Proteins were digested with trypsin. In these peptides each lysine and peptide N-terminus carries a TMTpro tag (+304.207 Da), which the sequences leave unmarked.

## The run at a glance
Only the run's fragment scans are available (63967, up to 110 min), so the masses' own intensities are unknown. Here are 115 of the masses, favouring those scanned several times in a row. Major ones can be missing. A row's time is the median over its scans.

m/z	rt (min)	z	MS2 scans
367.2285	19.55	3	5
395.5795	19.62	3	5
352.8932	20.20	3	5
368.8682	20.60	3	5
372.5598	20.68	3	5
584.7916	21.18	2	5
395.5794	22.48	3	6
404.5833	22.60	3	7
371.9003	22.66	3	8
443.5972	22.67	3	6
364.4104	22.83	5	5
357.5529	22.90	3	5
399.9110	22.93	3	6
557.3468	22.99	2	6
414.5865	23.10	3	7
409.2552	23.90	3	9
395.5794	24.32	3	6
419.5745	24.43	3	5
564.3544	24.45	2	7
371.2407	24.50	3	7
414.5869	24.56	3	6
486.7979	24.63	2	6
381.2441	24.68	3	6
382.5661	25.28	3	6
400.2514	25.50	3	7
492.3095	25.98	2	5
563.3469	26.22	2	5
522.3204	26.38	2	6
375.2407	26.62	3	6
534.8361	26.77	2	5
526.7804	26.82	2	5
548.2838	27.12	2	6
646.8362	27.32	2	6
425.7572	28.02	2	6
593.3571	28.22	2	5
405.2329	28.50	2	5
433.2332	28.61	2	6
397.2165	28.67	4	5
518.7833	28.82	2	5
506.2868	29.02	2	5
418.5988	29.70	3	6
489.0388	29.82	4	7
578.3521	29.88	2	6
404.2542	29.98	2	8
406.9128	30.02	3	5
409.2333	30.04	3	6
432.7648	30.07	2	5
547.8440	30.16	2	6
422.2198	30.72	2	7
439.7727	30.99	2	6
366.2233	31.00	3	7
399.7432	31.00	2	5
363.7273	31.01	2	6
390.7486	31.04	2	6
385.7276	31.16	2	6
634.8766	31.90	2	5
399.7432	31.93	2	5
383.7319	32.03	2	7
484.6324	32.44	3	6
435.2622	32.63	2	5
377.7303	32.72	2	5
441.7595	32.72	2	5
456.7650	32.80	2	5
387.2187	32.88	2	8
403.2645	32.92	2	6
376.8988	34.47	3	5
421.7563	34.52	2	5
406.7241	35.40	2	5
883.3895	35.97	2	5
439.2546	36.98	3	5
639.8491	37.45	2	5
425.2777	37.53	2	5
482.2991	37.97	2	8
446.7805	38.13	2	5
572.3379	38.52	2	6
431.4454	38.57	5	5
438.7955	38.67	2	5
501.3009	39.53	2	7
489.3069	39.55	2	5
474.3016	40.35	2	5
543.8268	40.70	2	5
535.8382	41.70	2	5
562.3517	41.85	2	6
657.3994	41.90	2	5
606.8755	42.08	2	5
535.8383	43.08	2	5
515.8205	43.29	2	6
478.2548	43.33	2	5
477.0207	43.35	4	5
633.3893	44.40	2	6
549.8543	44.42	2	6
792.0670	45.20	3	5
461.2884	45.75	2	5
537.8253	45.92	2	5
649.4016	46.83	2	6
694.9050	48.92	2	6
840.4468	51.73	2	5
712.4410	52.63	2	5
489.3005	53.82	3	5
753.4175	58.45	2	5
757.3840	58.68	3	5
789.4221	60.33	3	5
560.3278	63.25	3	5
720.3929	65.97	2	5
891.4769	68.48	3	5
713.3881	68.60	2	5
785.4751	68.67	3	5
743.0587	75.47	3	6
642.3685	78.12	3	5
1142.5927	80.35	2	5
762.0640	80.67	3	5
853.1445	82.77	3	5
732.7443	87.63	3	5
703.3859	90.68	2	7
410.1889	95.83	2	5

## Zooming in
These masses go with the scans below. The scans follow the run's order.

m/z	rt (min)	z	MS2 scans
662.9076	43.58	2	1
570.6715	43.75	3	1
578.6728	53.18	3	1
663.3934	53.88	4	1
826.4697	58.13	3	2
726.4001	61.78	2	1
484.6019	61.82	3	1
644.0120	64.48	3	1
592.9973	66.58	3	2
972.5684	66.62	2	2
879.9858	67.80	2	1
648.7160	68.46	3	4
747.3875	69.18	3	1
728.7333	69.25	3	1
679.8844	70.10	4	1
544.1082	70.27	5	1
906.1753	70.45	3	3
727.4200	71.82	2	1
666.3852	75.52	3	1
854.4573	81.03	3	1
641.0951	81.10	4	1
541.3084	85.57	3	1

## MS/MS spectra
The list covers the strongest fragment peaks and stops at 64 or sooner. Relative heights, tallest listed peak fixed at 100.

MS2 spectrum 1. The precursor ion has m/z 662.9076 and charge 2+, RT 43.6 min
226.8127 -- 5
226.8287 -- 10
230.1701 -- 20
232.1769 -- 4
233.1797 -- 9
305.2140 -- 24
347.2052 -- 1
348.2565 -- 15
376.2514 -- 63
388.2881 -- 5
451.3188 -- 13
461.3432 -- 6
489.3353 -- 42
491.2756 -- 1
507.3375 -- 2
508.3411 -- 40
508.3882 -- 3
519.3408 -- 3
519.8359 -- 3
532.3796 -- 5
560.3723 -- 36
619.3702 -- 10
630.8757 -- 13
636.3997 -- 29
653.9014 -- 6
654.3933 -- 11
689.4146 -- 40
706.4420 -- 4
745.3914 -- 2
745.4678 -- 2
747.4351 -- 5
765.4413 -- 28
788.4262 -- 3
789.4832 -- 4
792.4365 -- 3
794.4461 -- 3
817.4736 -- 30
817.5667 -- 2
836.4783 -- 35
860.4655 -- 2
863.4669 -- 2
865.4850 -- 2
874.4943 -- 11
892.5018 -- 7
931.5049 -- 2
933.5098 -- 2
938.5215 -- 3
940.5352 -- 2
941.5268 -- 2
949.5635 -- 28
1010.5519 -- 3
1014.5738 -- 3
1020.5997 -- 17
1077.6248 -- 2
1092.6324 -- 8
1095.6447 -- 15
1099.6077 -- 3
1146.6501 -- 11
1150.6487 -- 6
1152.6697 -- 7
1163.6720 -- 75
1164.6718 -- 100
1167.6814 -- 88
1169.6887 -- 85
Rank 1: ALAEQGK, almost certain
Fragment matches: 305.21: whole tag | 348.26: a1 | 376.25: b1 | 451.32: y1 | 461.34: a2 | 489.34: b2 | 508.34: y2 | 532.38: a3 | 560.37: b3 | 619.37: y3-NH3 | 636.40: y3 | 653.90: p-H2O++ | 654.39: p-NH3++ | 689.41: b4 | 747.44: y4-H2O | 765.44: y4 | 789.48: a5 | 817.47: b5 | 836.48: y5 | 874.49: b6 | 949.56: y6

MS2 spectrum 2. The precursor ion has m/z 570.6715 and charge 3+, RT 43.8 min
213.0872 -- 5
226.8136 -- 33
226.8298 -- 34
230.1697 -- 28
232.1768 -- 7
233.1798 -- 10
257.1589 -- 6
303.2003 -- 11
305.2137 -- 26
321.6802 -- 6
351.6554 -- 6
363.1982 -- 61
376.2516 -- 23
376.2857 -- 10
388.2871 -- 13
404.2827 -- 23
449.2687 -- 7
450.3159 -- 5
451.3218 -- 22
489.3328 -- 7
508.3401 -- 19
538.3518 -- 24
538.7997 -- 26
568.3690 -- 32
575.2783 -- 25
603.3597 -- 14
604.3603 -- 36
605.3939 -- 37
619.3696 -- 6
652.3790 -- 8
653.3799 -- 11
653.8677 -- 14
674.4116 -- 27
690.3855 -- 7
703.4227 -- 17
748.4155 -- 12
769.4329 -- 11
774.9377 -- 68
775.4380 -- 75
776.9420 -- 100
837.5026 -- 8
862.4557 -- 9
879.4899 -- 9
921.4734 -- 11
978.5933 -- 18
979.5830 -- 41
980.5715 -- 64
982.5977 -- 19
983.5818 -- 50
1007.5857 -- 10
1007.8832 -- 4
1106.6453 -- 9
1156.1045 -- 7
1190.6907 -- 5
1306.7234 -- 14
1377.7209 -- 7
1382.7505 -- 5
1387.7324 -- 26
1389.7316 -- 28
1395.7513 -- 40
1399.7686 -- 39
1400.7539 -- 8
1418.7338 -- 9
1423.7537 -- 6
Rank 1: VEAVKPDSTR, highly likely
Fragment matches: 305.21: whole tag | 363.20: y3 | 376.29: a1 | 404.28: b1 | 568.37: b5++ | 575.28: y5 | 604.36: b3 | 653.87: y9++ | 674.41: b7++ | 703.42: b4 | 1007.59: y6 | 1106.65: y7 | 1306.72: y9

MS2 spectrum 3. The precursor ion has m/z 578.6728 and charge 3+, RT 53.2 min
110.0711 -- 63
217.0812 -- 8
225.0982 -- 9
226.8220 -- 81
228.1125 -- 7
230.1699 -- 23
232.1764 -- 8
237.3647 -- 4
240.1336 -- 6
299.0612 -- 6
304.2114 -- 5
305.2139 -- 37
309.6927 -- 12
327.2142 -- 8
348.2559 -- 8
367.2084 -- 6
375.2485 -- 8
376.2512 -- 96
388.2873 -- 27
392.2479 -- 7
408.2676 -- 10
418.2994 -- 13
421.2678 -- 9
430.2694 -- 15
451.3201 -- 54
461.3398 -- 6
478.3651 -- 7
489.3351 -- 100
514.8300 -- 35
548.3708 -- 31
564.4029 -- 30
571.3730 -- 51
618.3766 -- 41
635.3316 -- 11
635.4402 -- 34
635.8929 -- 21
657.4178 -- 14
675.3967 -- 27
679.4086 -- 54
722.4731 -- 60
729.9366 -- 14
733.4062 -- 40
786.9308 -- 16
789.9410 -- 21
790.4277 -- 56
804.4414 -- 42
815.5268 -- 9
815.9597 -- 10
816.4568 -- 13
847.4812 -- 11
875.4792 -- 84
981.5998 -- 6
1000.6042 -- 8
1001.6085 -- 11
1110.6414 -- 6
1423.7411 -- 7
Rank 1: LQ(+0.98)ADAAHSALK, highly likely
Fragment matches: 110.07: immonium H | 305.21: whole tag | 418.30: b1 | 421.27: y5-H2O++ | 430.27: y5++ | 451.32: y1 | 564.40: y2 | 618.38: b3 | 635.44: y3 | 722.47: y4 | 733.41: b4 | 804.44: b5 | 847.48: a6 | 875.48: b6 | 1001.61: y7

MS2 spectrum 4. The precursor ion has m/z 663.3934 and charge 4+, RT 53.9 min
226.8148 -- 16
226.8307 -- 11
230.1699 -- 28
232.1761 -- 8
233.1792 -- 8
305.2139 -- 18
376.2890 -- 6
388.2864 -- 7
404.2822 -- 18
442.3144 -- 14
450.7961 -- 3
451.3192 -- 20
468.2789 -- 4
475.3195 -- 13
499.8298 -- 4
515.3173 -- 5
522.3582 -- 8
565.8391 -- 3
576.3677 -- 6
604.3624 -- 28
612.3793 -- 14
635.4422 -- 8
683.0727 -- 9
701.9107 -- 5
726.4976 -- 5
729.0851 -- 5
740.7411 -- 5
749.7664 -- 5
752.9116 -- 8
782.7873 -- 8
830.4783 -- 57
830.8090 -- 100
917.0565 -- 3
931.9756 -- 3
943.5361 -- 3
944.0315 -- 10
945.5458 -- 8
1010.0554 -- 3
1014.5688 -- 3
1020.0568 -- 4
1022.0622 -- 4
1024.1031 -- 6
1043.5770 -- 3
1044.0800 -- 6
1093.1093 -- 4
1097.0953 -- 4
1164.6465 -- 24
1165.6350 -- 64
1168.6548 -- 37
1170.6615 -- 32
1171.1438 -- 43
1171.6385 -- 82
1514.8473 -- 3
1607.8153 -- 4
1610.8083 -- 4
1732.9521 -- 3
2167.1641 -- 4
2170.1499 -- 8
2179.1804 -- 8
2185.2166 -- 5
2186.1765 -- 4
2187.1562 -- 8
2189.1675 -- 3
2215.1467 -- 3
Rank 1: VAEPDKEQFDKK, almost certain
Fragment matches: 305.21: whole tag | 376.29: a1 | 404.28: b1 | 442.31: y2++ | 451.32: y1 | 468.28: y6+++ | 475.32: b2 | 499.83: y3++ | 576.37: a3 | 604.36: b3 | 612.38: y7+++ | 683.07: y9+++ | 701.91: y6++ | 749.77: y11+++ | 1024.10: y9++

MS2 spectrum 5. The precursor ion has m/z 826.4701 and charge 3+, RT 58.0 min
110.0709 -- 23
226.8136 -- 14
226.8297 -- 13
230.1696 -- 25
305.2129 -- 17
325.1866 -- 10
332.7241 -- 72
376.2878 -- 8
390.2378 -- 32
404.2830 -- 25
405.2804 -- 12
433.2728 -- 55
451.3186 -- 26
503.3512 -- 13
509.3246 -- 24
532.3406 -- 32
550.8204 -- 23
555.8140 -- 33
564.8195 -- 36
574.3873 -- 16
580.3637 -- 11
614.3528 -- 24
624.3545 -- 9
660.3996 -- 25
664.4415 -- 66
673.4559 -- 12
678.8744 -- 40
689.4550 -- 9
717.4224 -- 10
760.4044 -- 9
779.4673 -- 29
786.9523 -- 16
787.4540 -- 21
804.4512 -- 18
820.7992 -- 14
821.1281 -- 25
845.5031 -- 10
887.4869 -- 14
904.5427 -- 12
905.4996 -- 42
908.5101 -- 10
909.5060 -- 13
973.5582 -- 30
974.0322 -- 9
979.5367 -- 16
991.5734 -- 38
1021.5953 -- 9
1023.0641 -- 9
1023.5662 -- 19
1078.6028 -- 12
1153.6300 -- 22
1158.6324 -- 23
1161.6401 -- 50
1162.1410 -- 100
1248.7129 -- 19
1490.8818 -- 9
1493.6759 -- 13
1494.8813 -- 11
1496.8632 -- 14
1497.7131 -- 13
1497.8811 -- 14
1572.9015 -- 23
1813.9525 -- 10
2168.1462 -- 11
Rank 1: QVQGSTPVQLNLEN(+0.98)GKR, almost certain
Fragment matches: 305.21: whole tag | 325.19: internal PVQ | 332.72: y3++ | 390.24: y4++ | 405.28: a1 | 433.27: b1 | 532.34: b2 | 660.40: b3 | 664.44: y3 | 717.42: b4 | 779.47: y4 | 786.95: y11++ | 787.45: y11++ isotope | 804.45: b5 | 820.80: p-NH3+++ | 821.13: p-NH3+++ isotope | 887.49: b6-H2O | 905.50: b6 | 908.51: y5 | 909.51: y14++ | 1021.60: y6 | 1023.06: y16++ | 1023.57: y16++ isotope | 1248.71: y8 | 1572.90: y11 | 1813.95: b14

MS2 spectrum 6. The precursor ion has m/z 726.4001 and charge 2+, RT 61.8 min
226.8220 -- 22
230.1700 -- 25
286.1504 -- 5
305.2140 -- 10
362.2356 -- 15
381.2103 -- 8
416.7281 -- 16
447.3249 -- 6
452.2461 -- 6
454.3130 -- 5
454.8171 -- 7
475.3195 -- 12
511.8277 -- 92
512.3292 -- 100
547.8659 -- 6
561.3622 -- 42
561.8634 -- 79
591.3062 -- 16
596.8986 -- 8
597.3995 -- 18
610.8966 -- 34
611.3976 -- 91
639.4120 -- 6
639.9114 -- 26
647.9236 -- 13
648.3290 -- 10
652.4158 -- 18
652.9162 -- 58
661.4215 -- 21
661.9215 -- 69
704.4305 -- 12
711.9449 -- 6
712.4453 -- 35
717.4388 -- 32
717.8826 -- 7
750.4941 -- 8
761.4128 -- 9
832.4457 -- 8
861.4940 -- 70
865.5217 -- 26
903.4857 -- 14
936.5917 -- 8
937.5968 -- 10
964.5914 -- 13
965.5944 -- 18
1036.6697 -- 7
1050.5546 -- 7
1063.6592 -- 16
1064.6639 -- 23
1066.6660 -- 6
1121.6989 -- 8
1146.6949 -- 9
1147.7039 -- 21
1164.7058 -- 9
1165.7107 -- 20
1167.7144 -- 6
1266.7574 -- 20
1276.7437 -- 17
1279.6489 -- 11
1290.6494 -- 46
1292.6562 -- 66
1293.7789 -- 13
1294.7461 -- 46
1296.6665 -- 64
Rank 1: GNDGIAAFVQR, highly likely
Fragment matches: 286.15: y2-NH3 | 305.21: whole tag | 362.24: b1 | 591.31: b3 | 648.33: b4 | 717.88: p-NH3++ | 761.41: b5 | 832.45: b6 | 861.49: y8 | 903.49: b7 | 1050.55: b8

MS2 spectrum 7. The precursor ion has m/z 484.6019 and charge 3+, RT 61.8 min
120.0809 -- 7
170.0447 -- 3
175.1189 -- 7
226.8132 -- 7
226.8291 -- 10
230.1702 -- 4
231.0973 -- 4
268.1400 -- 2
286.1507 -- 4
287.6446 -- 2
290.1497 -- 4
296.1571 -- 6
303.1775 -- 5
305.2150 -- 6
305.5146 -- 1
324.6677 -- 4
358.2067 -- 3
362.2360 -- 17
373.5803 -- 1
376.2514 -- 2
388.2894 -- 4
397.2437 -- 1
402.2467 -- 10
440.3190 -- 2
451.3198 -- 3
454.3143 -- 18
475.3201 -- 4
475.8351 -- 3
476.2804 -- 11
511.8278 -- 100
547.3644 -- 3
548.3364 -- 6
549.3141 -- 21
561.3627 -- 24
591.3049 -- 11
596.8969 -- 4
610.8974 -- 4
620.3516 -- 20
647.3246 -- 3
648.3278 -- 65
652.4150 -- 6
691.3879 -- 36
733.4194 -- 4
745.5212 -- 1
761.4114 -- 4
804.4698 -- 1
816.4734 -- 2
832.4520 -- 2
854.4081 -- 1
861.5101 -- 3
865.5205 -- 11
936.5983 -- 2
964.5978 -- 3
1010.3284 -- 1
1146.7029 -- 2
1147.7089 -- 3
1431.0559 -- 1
The same neutral mass as scan 6, in a different charge state and at about the same time. Shared peaks include scan 6's b1, b3, b4, b5 and b6.
Rank 1: GNDGIAAFVQR, almost certain
Fragment matches: 120.08: immonium F | 175.12: y1 | 286.15: y2-NH3 | 290.15: internal AAF | 303.18: y2 | 305.22: whole tag | 362.24: b1 | 402.25: y3 | 476.28: b2 | 549.31: y4 | 591.30: b3 | 620.35: y5 | 648.33: b4 | 691.39: y6 | 733.42: a5 | 761.41: b5 | 804.47: y7 | 832.45: b6

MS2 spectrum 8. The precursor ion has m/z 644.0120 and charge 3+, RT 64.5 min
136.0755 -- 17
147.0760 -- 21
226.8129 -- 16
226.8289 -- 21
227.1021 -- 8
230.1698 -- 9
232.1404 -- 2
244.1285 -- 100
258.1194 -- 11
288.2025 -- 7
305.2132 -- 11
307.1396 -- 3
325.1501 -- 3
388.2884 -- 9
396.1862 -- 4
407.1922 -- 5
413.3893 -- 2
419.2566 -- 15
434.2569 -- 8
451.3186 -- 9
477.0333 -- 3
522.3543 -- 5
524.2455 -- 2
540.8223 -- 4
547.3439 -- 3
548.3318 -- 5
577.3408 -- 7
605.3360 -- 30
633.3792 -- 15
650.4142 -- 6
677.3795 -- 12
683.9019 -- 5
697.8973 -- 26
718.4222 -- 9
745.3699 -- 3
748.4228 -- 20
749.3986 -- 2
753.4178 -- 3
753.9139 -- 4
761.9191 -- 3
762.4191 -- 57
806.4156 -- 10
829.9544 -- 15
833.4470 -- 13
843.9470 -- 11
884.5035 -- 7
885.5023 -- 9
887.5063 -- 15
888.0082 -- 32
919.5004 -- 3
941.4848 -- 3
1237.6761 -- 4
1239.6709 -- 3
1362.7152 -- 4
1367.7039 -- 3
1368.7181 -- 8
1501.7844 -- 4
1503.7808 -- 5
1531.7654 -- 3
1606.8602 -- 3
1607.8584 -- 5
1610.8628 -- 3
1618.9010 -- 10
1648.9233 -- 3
Rank 1: NWIDKEEYPQ, almost certain
Fragment matches: 136.08: immonium Y | 147.08: y1 | 227.10: y2-NH3 | 244.13: y2 | 305.21: whole tag | 407.19: y3 | 419.26: b1 | 548.33: internal DK | 577.34: a2 | 605.34: b2 | 633.38: b5++ | 677.38: internal DKE | 697.90: b6++ | 718.42: b3 | 753.42: b7-H2O++ | 753.91: b7-NH3++ | 762.42: b7++ | 806.42: internal DKEE | 833.45: b4 | 843.95: b8++

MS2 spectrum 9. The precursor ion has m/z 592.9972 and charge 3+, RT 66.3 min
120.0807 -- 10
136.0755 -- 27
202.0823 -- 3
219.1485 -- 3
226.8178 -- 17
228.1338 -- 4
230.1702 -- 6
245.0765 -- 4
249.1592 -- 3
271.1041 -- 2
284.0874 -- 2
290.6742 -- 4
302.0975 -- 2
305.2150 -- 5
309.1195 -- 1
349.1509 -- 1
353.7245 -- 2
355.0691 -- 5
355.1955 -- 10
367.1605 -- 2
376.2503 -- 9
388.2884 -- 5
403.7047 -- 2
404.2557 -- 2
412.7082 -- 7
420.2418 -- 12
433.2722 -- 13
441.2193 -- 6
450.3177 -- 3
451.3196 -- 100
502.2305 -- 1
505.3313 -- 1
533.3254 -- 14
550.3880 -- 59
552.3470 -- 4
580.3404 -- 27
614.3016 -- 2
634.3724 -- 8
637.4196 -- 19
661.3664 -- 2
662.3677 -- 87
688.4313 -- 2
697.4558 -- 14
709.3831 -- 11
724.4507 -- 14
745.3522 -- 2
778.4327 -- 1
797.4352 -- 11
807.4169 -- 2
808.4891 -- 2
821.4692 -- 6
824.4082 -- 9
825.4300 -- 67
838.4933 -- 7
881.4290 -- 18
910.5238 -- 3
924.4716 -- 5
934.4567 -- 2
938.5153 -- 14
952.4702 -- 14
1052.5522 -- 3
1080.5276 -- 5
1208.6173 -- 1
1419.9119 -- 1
Rank 1: AGFEN(+0.98)GAQFVK, almost certain
Fragment matches: 120.08: immonium F | 245.08: internal EN(+0.98) | 284.09: internal EN(+0.98)G-H2O | 302.10: internal EN(+0.98)G | 305.22: whole tag | 376.25: b1 | 433.27: b2 | 451.32: y1 | 550.39: y2 | 552.35: a3 | 580.34: b3 | 697.46: y3 | 709.38: b4 | 808.49: y4-NH3 | 824.41: b5 | 881.43: b6 | 924.47: a7 | 934.46: b7-H2O | 952.47: b7 | 1080.53: b8

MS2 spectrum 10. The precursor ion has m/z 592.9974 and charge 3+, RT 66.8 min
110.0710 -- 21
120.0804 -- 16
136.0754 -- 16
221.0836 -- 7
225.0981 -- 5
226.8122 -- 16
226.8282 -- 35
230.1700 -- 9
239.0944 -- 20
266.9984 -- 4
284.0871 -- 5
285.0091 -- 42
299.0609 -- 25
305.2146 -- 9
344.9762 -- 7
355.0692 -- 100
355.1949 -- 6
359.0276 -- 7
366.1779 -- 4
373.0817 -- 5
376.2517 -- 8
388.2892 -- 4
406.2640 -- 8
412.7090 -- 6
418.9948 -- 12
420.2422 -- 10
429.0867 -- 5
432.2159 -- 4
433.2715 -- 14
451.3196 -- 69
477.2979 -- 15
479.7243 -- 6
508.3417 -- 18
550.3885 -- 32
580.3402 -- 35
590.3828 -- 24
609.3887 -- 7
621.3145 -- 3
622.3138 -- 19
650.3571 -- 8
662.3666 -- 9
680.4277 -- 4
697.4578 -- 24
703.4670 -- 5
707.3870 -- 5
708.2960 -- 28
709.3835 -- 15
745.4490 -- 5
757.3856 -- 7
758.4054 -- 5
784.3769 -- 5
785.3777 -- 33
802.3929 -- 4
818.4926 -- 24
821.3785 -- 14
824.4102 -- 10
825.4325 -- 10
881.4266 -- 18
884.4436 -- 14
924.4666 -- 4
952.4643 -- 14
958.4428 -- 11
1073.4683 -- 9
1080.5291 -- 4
The same precursor as scan 9. The peaks in common include that scan's b4, b5, b6, b7, b8, y1, y2 and y3.
Rank 1: AGFEN(+0.98)GAQFVK, almost certain
Fragment matches: 120.08: immonium F | 305.21: whole tag | 376.25: b1 | 433.27: b2 | 451.32: y1 | 550.39: y2 | 580.34: b3 | 680.43: y3-NH3 | 697.46: y3 | 709.38: b4 | 824.41: b5 | 881.43: b6 | 952.46: b7 | 1080.53: b8

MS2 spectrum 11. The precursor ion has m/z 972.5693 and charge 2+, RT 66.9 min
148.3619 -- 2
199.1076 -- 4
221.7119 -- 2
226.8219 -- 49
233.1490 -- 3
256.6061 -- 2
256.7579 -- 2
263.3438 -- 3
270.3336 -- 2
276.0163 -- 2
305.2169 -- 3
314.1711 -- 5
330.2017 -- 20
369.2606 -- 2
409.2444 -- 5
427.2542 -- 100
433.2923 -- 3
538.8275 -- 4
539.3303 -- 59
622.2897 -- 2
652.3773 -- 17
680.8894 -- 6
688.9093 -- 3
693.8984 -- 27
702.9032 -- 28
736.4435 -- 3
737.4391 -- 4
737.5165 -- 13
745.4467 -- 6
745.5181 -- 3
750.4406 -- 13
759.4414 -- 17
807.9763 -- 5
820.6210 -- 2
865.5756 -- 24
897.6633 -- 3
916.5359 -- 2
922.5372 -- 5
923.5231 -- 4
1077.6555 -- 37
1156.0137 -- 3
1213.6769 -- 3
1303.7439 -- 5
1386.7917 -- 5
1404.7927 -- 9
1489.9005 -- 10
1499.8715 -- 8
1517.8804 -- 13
Rank 1: KQPDPETLPPTL, almost certain
Fragment matches: 199.11: internal PT | 233.15: y2 | 330.20: y3 | 409.24: y4-H2O | 427.25: y4 | 652.38: b6++ | 693.90: b7-H2O++ | 702.90: b7++ | 737.52: b1 | 750.44: b8-H2O++ | 759.44: b8++ | 807.98: b9++ | 865.58: b2 | 1077.66: b4 | 1303.74: b6 | 1386.79: b7-H2O | 1404.79: b7 | 1499.87: b8-H2O | 1517.88: b8

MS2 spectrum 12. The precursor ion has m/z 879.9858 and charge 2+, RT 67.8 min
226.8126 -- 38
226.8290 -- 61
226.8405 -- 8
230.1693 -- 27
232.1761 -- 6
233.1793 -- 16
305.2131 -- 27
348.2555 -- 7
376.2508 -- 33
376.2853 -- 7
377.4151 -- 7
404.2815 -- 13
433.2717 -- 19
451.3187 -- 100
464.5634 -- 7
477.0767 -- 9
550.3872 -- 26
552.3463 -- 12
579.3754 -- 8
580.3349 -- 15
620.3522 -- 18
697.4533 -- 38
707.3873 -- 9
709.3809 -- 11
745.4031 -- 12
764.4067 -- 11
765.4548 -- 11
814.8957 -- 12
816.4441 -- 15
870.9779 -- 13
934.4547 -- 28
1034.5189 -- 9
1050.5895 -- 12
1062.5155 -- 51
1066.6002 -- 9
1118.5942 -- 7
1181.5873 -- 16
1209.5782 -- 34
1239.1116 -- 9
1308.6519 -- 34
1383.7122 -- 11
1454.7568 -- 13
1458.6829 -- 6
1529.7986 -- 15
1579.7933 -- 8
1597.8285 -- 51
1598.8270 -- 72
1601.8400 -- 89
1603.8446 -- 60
Against scan 9, this peptide measures about 18.01 Da lighter. The peaks in common include that scan's b1, b2, b3, b4, y1, y2 and y3. Shifted by that mass: scan 9's b7 to 934.45, b8 to 1062.52.
Rank 1: AGFEN(-17.03)GAQFVK, more likely than not
Fragment matches: 305.21: whole tag | 348.26: a1 | 376.25: b1 | 433.27: b2 | 451.32: y1 | 550.39: y2 | 552.35: a3 | 580.33: b3 | 697.45: y3 | 709.38: b4 | 870.98: p-H2O++ | 934.45: b7 | 1034.52: a8 | 1050.59: y7 | 1062.52: b8 | 1181.59: a9 | 1209.58: b9 | 1308.65: b10 | 1383.71: y10

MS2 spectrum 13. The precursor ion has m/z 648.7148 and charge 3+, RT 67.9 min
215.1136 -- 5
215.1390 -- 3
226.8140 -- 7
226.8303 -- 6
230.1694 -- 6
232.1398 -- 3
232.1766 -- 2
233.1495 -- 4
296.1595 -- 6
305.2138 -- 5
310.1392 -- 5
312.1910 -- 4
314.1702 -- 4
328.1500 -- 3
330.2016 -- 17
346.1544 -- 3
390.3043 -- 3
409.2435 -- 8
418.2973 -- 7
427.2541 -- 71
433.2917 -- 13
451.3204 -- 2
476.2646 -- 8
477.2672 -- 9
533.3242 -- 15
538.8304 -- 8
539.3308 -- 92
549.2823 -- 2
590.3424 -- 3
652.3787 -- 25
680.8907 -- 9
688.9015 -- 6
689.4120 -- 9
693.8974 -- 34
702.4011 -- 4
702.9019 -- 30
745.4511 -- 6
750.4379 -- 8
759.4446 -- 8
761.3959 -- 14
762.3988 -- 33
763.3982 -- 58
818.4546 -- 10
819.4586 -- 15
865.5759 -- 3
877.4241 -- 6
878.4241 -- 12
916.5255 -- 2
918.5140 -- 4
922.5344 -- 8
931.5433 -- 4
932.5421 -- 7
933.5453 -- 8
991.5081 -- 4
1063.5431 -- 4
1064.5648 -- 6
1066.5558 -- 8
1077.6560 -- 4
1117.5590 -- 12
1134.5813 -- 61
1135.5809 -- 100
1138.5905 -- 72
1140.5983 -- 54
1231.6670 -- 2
The same neutral mass as scan 11, in a different charge state. Recurring here: that scan's b2, b4, b6++, b7++, b8++, y2, y3 and y4.
Rank 1: KQPDPETLPPTL, almost certain
Fragment matches: 215.14: y2-H2O | 233.15: y2 | 296.16: internal PPT | 305.21: whole tag | 310.14: internal PDP | 312.19: y3-H2O | 328.15: internal PET | 330.20: y3 | 409.24: y4-H2O | 427.25: y4 | 433.29: b2++ | 539.33: b4++ | 652.38: b6++ | 693.90: b7-H2O++ | 702.90: b7++ | 750.44: b8-H2O++ | 759.44: b8++ | 865.58: b2 | 1077.66: b4

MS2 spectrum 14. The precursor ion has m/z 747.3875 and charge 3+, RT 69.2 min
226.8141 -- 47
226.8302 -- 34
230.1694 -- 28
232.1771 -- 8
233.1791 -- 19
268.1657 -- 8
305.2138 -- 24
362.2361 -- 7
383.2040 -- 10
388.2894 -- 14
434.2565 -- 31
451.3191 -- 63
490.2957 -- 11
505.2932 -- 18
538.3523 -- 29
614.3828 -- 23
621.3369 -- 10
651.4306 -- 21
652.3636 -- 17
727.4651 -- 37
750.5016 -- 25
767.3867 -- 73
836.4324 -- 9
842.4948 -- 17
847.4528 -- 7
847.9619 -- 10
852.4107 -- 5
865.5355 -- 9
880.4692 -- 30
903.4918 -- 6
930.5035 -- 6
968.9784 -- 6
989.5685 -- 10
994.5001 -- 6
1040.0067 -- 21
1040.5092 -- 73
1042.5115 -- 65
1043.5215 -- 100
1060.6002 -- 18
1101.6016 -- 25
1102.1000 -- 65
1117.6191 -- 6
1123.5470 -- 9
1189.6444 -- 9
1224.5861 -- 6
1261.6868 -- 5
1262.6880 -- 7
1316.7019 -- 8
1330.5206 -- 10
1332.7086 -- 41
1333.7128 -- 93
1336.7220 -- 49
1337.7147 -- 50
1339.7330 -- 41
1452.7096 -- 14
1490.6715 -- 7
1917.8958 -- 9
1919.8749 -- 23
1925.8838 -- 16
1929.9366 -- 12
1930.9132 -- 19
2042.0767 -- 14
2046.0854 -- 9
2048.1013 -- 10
Rank 1: GQMNTSAETIDVLSK with a potassium ion in place of a proton (+37.956 Da) (unlocalised), about even
Fragment matches: 305.21: whole tag | 362.24: b1 | 451.32: y1 | 490.30: b2 | 538.35: y2 | 621.34: b3 | 651.43: y3 | 750.50: y4 | 836.43: b5 | 903.49: y5 | 994.50: b7 | 1117.62: y7 | 1123.55: b8 | 1224.59: b9 | 1490.67: b11

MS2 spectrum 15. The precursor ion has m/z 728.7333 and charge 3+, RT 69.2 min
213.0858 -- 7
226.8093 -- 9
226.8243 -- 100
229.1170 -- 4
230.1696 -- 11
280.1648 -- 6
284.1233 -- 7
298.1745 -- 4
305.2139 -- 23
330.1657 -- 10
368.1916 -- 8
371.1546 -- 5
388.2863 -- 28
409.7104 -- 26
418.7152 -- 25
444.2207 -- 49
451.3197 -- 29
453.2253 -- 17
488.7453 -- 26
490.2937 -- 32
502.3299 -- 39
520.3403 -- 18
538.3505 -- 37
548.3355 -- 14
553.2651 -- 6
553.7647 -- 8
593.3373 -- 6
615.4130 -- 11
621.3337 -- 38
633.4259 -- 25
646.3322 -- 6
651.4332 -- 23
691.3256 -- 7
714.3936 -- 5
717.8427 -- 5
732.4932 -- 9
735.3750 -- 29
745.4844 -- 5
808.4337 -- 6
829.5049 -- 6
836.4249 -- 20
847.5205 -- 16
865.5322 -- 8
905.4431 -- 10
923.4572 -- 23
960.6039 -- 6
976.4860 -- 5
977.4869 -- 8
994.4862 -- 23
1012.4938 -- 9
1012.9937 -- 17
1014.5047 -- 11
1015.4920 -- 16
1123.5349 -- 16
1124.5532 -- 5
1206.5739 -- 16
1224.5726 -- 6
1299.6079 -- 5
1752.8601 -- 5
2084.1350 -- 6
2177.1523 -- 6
Rank 1: unknown

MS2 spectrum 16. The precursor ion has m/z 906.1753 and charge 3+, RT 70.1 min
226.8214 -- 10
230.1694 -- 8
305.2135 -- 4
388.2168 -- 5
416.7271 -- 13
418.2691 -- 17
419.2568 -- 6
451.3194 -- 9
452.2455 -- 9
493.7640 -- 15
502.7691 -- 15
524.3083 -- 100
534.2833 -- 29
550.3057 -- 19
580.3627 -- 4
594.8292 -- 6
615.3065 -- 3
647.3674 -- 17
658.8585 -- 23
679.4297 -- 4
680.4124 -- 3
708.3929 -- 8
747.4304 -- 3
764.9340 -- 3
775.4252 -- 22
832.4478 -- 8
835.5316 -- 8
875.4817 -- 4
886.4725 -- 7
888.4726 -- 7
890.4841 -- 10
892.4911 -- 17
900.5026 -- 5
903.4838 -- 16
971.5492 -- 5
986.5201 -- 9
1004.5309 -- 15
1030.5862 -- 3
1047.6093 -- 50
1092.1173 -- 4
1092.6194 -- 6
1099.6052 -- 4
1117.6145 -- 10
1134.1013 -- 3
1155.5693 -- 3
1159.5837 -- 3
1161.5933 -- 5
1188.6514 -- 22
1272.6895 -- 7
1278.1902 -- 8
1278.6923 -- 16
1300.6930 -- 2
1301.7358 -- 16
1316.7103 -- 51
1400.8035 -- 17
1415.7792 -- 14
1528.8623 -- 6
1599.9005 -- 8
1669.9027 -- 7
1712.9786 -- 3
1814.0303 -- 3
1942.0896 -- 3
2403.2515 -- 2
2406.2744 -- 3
Rank 1: NDLQGATLAIVPGDPDRVEK, almost certain
Fragment matches: 305.21: whole tag | 418.27: y4++ | 419.26: b1 | 451.32: y1 | 524.31: y6++ | 534.28: b2 | 580.36: y2 | 647.37: b3 | 658.86: y9++ | 679.43: y3 | 708.39: y10++ | 747.43: a4 | 764.93: y11++ | 775.43: b4 | 832.45: b5 | 835.53: y4 | 900.50: p-NH3+++ | 903.48: b6 | 971.55: y16++ | 986.52: b7-H2O | 1004.53: b7 | 1030.59: y6-NH3 | 1047.61: y6 | 1092.12: y18++ | 1092.62: y18++ isotope | 1099.61: b8-H2O | 1117.61: b8 | 1188.65: b9 | 1301.74: b10 | 1316.71: y9 | 1400.80: b11 | 1415.78: y10 | 1528.86: y11 | 1599.90: y12 | 1669.90: b14 | 1712.98: y13 | 1814.03: y14 | 1942.09: y16

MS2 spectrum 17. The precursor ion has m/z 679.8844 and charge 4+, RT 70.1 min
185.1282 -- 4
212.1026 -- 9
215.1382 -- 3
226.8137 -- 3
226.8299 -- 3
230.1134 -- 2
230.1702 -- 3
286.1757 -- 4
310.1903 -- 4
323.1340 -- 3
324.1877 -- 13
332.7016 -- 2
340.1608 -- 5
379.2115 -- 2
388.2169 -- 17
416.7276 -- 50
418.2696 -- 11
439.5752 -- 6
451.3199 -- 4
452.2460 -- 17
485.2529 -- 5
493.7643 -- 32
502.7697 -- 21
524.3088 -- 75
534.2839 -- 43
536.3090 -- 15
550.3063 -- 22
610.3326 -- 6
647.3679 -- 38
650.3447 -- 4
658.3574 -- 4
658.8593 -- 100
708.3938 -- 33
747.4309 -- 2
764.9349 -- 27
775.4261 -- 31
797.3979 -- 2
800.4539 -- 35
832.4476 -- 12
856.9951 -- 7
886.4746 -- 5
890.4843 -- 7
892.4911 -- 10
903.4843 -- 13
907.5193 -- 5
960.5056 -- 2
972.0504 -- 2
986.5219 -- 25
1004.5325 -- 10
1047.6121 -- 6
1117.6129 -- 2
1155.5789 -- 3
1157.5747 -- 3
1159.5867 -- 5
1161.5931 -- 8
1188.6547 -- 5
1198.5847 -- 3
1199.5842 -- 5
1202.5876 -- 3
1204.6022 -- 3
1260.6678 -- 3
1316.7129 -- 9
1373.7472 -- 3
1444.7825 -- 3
Same neutral mass as scan 16, in a different charge state and at about the same time. The peaks in common include that scan's y1, y4++, y6, y6++, y9, y9++, y10++ and y11++.
Rank 1: NDLQGATLAIVPGDPDRVEK, almost certain
Fragment matches: 185.13: internal LA | 212.10: internal GAT-H2O | 215.14: internal TL | 230.11: internal GAT | 286.18: internal ATL | 388.22: y7+++ | 418.27: y4++ | 439.58: y9+++ | 451.32: y1 | 524.31: y6++ | 534.28: b2 | 610.33: y8++ | 647.37: b3 | 650.34: y9-NH3++ | 658.86: y9++ | 708.39: y10++ | 747.43: a4 | 764.93: y11++ | 775.43: b4 | 800.45: y12++ | 832.45: b5 | 857.00: y13++ | 903.48: b6 | 907.52: y14++ | 986.52: b7-H2O | 1004.53: b7 | 1047.61: y6 | 1117.61: b8 | 1188.65: b9 | 1316.71: y9

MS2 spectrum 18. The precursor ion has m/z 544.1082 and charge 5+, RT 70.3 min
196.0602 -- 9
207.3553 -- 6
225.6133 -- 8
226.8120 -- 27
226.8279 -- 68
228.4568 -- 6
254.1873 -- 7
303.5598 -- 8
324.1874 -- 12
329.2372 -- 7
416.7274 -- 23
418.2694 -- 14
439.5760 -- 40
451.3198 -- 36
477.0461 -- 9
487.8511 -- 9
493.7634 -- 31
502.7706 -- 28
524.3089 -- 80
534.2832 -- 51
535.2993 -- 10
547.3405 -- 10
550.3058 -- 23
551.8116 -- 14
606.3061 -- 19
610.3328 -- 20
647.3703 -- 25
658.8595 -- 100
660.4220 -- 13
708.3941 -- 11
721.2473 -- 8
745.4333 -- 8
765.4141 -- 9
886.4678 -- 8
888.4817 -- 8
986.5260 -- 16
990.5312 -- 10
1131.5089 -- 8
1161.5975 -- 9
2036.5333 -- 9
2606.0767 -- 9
Same neutral mass as scan 16, at another charge and at about the same time. Shared peaks include that scan's b2, b3, y1, y4++, y6++, y9++ and y10++.
Rank 1: NDLQGATLAIVPGDPDRVEK, highly likely
Fragment matches: 418.27: y4++ | 439.58: y9+++ | 451.32: y1 | 524.31: y6++ | 534.28: b2 | 610.33: y8++ | 647.37: b3 | 658.86: y9++ | 708.39: y10++ | 986.53: b7-H2O

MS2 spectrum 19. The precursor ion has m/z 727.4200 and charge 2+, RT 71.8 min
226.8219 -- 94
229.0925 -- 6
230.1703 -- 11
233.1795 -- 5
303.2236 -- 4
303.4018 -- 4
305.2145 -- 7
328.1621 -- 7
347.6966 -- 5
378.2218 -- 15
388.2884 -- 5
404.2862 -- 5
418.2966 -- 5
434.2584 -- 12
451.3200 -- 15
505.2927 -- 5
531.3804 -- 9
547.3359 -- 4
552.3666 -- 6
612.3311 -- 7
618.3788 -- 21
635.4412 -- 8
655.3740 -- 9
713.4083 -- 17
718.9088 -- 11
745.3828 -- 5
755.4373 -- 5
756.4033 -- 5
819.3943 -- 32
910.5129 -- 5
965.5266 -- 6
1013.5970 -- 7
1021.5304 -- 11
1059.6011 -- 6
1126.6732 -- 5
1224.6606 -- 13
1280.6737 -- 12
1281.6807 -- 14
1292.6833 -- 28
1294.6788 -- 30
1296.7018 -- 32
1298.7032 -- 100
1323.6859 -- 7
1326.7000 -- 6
Rank 1: unidentified

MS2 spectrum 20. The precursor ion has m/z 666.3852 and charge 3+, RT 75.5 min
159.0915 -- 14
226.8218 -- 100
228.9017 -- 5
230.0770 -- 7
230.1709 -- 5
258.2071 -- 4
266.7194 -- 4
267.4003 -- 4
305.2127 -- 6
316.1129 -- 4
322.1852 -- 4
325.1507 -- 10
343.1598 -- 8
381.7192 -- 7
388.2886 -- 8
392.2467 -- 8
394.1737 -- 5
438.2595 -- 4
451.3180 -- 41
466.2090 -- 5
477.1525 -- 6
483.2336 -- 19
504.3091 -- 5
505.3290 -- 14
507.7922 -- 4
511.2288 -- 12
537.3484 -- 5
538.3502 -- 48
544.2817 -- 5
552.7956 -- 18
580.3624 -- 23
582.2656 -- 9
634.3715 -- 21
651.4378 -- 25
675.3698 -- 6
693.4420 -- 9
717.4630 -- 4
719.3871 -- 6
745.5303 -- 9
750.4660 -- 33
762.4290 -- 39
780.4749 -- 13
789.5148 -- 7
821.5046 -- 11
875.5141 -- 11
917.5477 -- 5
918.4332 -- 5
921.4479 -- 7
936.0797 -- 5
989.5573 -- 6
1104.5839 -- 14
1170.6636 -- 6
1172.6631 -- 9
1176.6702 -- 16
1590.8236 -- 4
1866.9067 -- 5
Rank 1: SLEQLNDLEISK, almost certain
Fragment matches: 305.21: whole tag | 343.16: internal LND | 392.25: b1 | 451.32: y1 | 505.33: b2 | 538.35: y2 | 634.37: b3 | 651.44: y3 | 762.43: b4 | 780.47: y4 | 875.51: b5 | 989.56: b6 | 1104.58: b7

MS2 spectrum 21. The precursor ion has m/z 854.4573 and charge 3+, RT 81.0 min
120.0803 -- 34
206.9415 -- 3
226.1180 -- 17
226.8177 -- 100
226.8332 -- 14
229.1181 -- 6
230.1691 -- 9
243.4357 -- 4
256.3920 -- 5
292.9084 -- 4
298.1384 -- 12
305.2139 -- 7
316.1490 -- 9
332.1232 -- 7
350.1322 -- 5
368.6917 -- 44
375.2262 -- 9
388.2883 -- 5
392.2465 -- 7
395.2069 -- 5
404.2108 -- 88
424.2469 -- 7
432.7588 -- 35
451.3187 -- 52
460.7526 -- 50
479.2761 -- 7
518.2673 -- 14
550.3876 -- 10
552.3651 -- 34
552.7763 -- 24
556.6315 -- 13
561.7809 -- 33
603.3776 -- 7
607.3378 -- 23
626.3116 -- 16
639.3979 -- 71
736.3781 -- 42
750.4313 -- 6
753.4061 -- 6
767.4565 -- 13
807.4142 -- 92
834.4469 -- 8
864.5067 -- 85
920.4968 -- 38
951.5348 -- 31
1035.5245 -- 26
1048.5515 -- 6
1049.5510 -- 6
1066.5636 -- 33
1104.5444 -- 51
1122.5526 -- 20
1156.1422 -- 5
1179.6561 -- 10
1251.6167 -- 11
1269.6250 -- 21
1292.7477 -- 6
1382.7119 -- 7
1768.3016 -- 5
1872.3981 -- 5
Rank 1: SSQEALDSFLLDSPQSTK, almost certain
Fragment matches: 120.08: immonium F | 226.12: internal PQ | 229.12: internal LD | 298.14: internal LDS-H2O | 305.21: whole tag | 316.15: internal LDS | 332.12: internal DSF-H2O | 350.13: internal DSF | 375.23: y4-H2O++ | 392.25: b1 | 424.25: y5-NH3++ | 432.76: y5++ | 451.32: y1 | 479.28: b2 | 552.37: y2 | 607.34: b3 | 639.40: y3 | 736.38: b4 | 750.43: y4-NH3 | 767.46: y4 | 807.41: b5 | 864.51: y5 | 920.50: b6 | 951.53: y6 | 1035.52: b7 | 1048.55: y7-H2O | 1049.55: y7-NH3 | 1066.56: y7 | 1104.54: b8-H2O | 1122.55: b8 | 1179.66: y8 | 1251.62: b9-H2O | 1269.63: b9 | 1292.75: y9 | 1382.71: b10

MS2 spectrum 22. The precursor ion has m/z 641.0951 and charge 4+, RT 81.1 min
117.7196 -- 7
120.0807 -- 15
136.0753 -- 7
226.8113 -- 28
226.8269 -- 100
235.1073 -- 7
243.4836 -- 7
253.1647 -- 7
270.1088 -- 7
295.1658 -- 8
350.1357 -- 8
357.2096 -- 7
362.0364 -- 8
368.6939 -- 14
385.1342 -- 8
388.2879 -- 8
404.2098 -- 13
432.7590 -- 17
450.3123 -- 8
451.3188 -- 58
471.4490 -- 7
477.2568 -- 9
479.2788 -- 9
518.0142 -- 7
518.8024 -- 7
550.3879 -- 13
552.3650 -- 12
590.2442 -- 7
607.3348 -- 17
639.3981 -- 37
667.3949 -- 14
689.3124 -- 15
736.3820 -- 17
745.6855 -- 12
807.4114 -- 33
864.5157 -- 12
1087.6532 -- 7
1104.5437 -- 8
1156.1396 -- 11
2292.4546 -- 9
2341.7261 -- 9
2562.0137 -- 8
Same neutral mass as scan 21, in a different charge state and at about the same time. The peaks in common include that scan's b3, b4, b5, y1, y2, y3, y5 and y5++.
Rank 1: SSQEALDSFLLDSPQSTK, highly likely
Fragment matches: 120.08: immonium F | 350.14: internal DSF | 432.76: y5++ | 451.32: y1 | 479.28: b2 | 552.37: y2 | 607.33: b3 | 639.40: y3 | 736.38: b4 | 807.41: b5 | 864.52: y5 | 1104.54: b8-H2O

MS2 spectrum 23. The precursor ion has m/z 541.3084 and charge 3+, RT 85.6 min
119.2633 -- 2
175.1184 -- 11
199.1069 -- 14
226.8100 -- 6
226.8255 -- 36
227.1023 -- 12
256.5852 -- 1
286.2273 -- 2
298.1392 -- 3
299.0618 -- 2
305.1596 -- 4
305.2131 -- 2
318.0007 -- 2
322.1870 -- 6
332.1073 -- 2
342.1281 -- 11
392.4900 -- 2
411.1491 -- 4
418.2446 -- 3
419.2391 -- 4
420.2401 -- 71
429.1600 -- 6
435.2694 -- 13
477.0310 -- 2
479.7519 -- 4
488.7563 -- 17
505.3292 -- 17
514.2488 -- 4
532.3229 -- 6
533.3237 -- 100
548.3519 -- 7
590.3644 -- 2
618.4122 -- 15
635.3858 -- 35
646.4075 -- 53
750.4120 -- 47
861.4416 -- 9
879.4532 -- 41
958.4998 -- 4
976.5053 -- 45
Rank 1: DLLPEDSILFR, about even; DLLPEDSLLFR, about even
Mass alone cannot separate the I and L versions.
Fragment matches under the best match: 175.12: y1 | 199.11: internal PE-CO | 227.10: internal PE | 305.16: y2-NH3 | 305.21: whole tag | 322.19: y2 | 332.11: internal EDS | 342.13: internal PED | 418.24: y3-NH3 | 420.24: b1 | 429.16: internal PEDS | 435.27: y3 | 479.75: y8-H2O++ | 488.76: y8++ | 505.33: a2 | 533.32: b2 | 548.35: y4 | 618.41: a3 | 635.39: y5 | 646.41: b3 | 750.41: y6 | 861.44: y7-H2O | 879.45: y7 | 958.50: y8-H2O | 976.51: y8

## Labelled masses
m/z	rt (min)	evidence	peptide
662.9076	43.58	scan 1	ALAEQGK
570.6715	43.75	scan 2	VEAVKPDSTR
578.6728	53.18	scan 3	LQ(+0.98)ADAAHSALK
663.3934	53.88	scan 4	VAEPDKEQFDKK
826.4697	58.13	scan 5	QVQGSTPVQLNLEN(+0.98)GKR
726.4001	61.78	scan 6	GNDGIAAFVQR
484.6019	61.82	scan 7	GNDGIAAFVQR
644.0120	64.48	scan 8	NWIDKEEYPQ
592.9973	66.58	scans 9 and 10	AGFEN(+0.98)GAQFVK
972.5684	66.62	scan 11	KQPDPETLPPTL
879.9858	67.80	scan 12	AGFEN(-17.03)GAQFVK (uncertain)
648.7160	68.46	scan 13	KQPDPETLPPTL
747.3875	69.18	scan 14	GQMNTSAETIDVLSK with a potassium ion in place of a proton (+37.956 Da); the site is not settled (only a guess)
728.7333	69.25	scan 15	unknown
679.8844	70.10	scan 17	NDLQGATLAIVPGDPDRVEK
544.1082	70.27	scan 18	NDLQGATLAIVPGDPDRVEK
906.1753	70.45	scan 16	NDLQGATLAIVPGDPDRVEK
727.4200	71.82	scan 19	unknown
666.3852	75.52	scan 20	SLEQLNDLEISK
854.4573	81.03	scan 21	SSQEALDSFLLDSPQSTK
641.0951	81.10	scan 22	SSQEALDSFLLDSPQSTK
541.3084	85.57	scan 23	DLLPEDSILFR (I or L uncertain)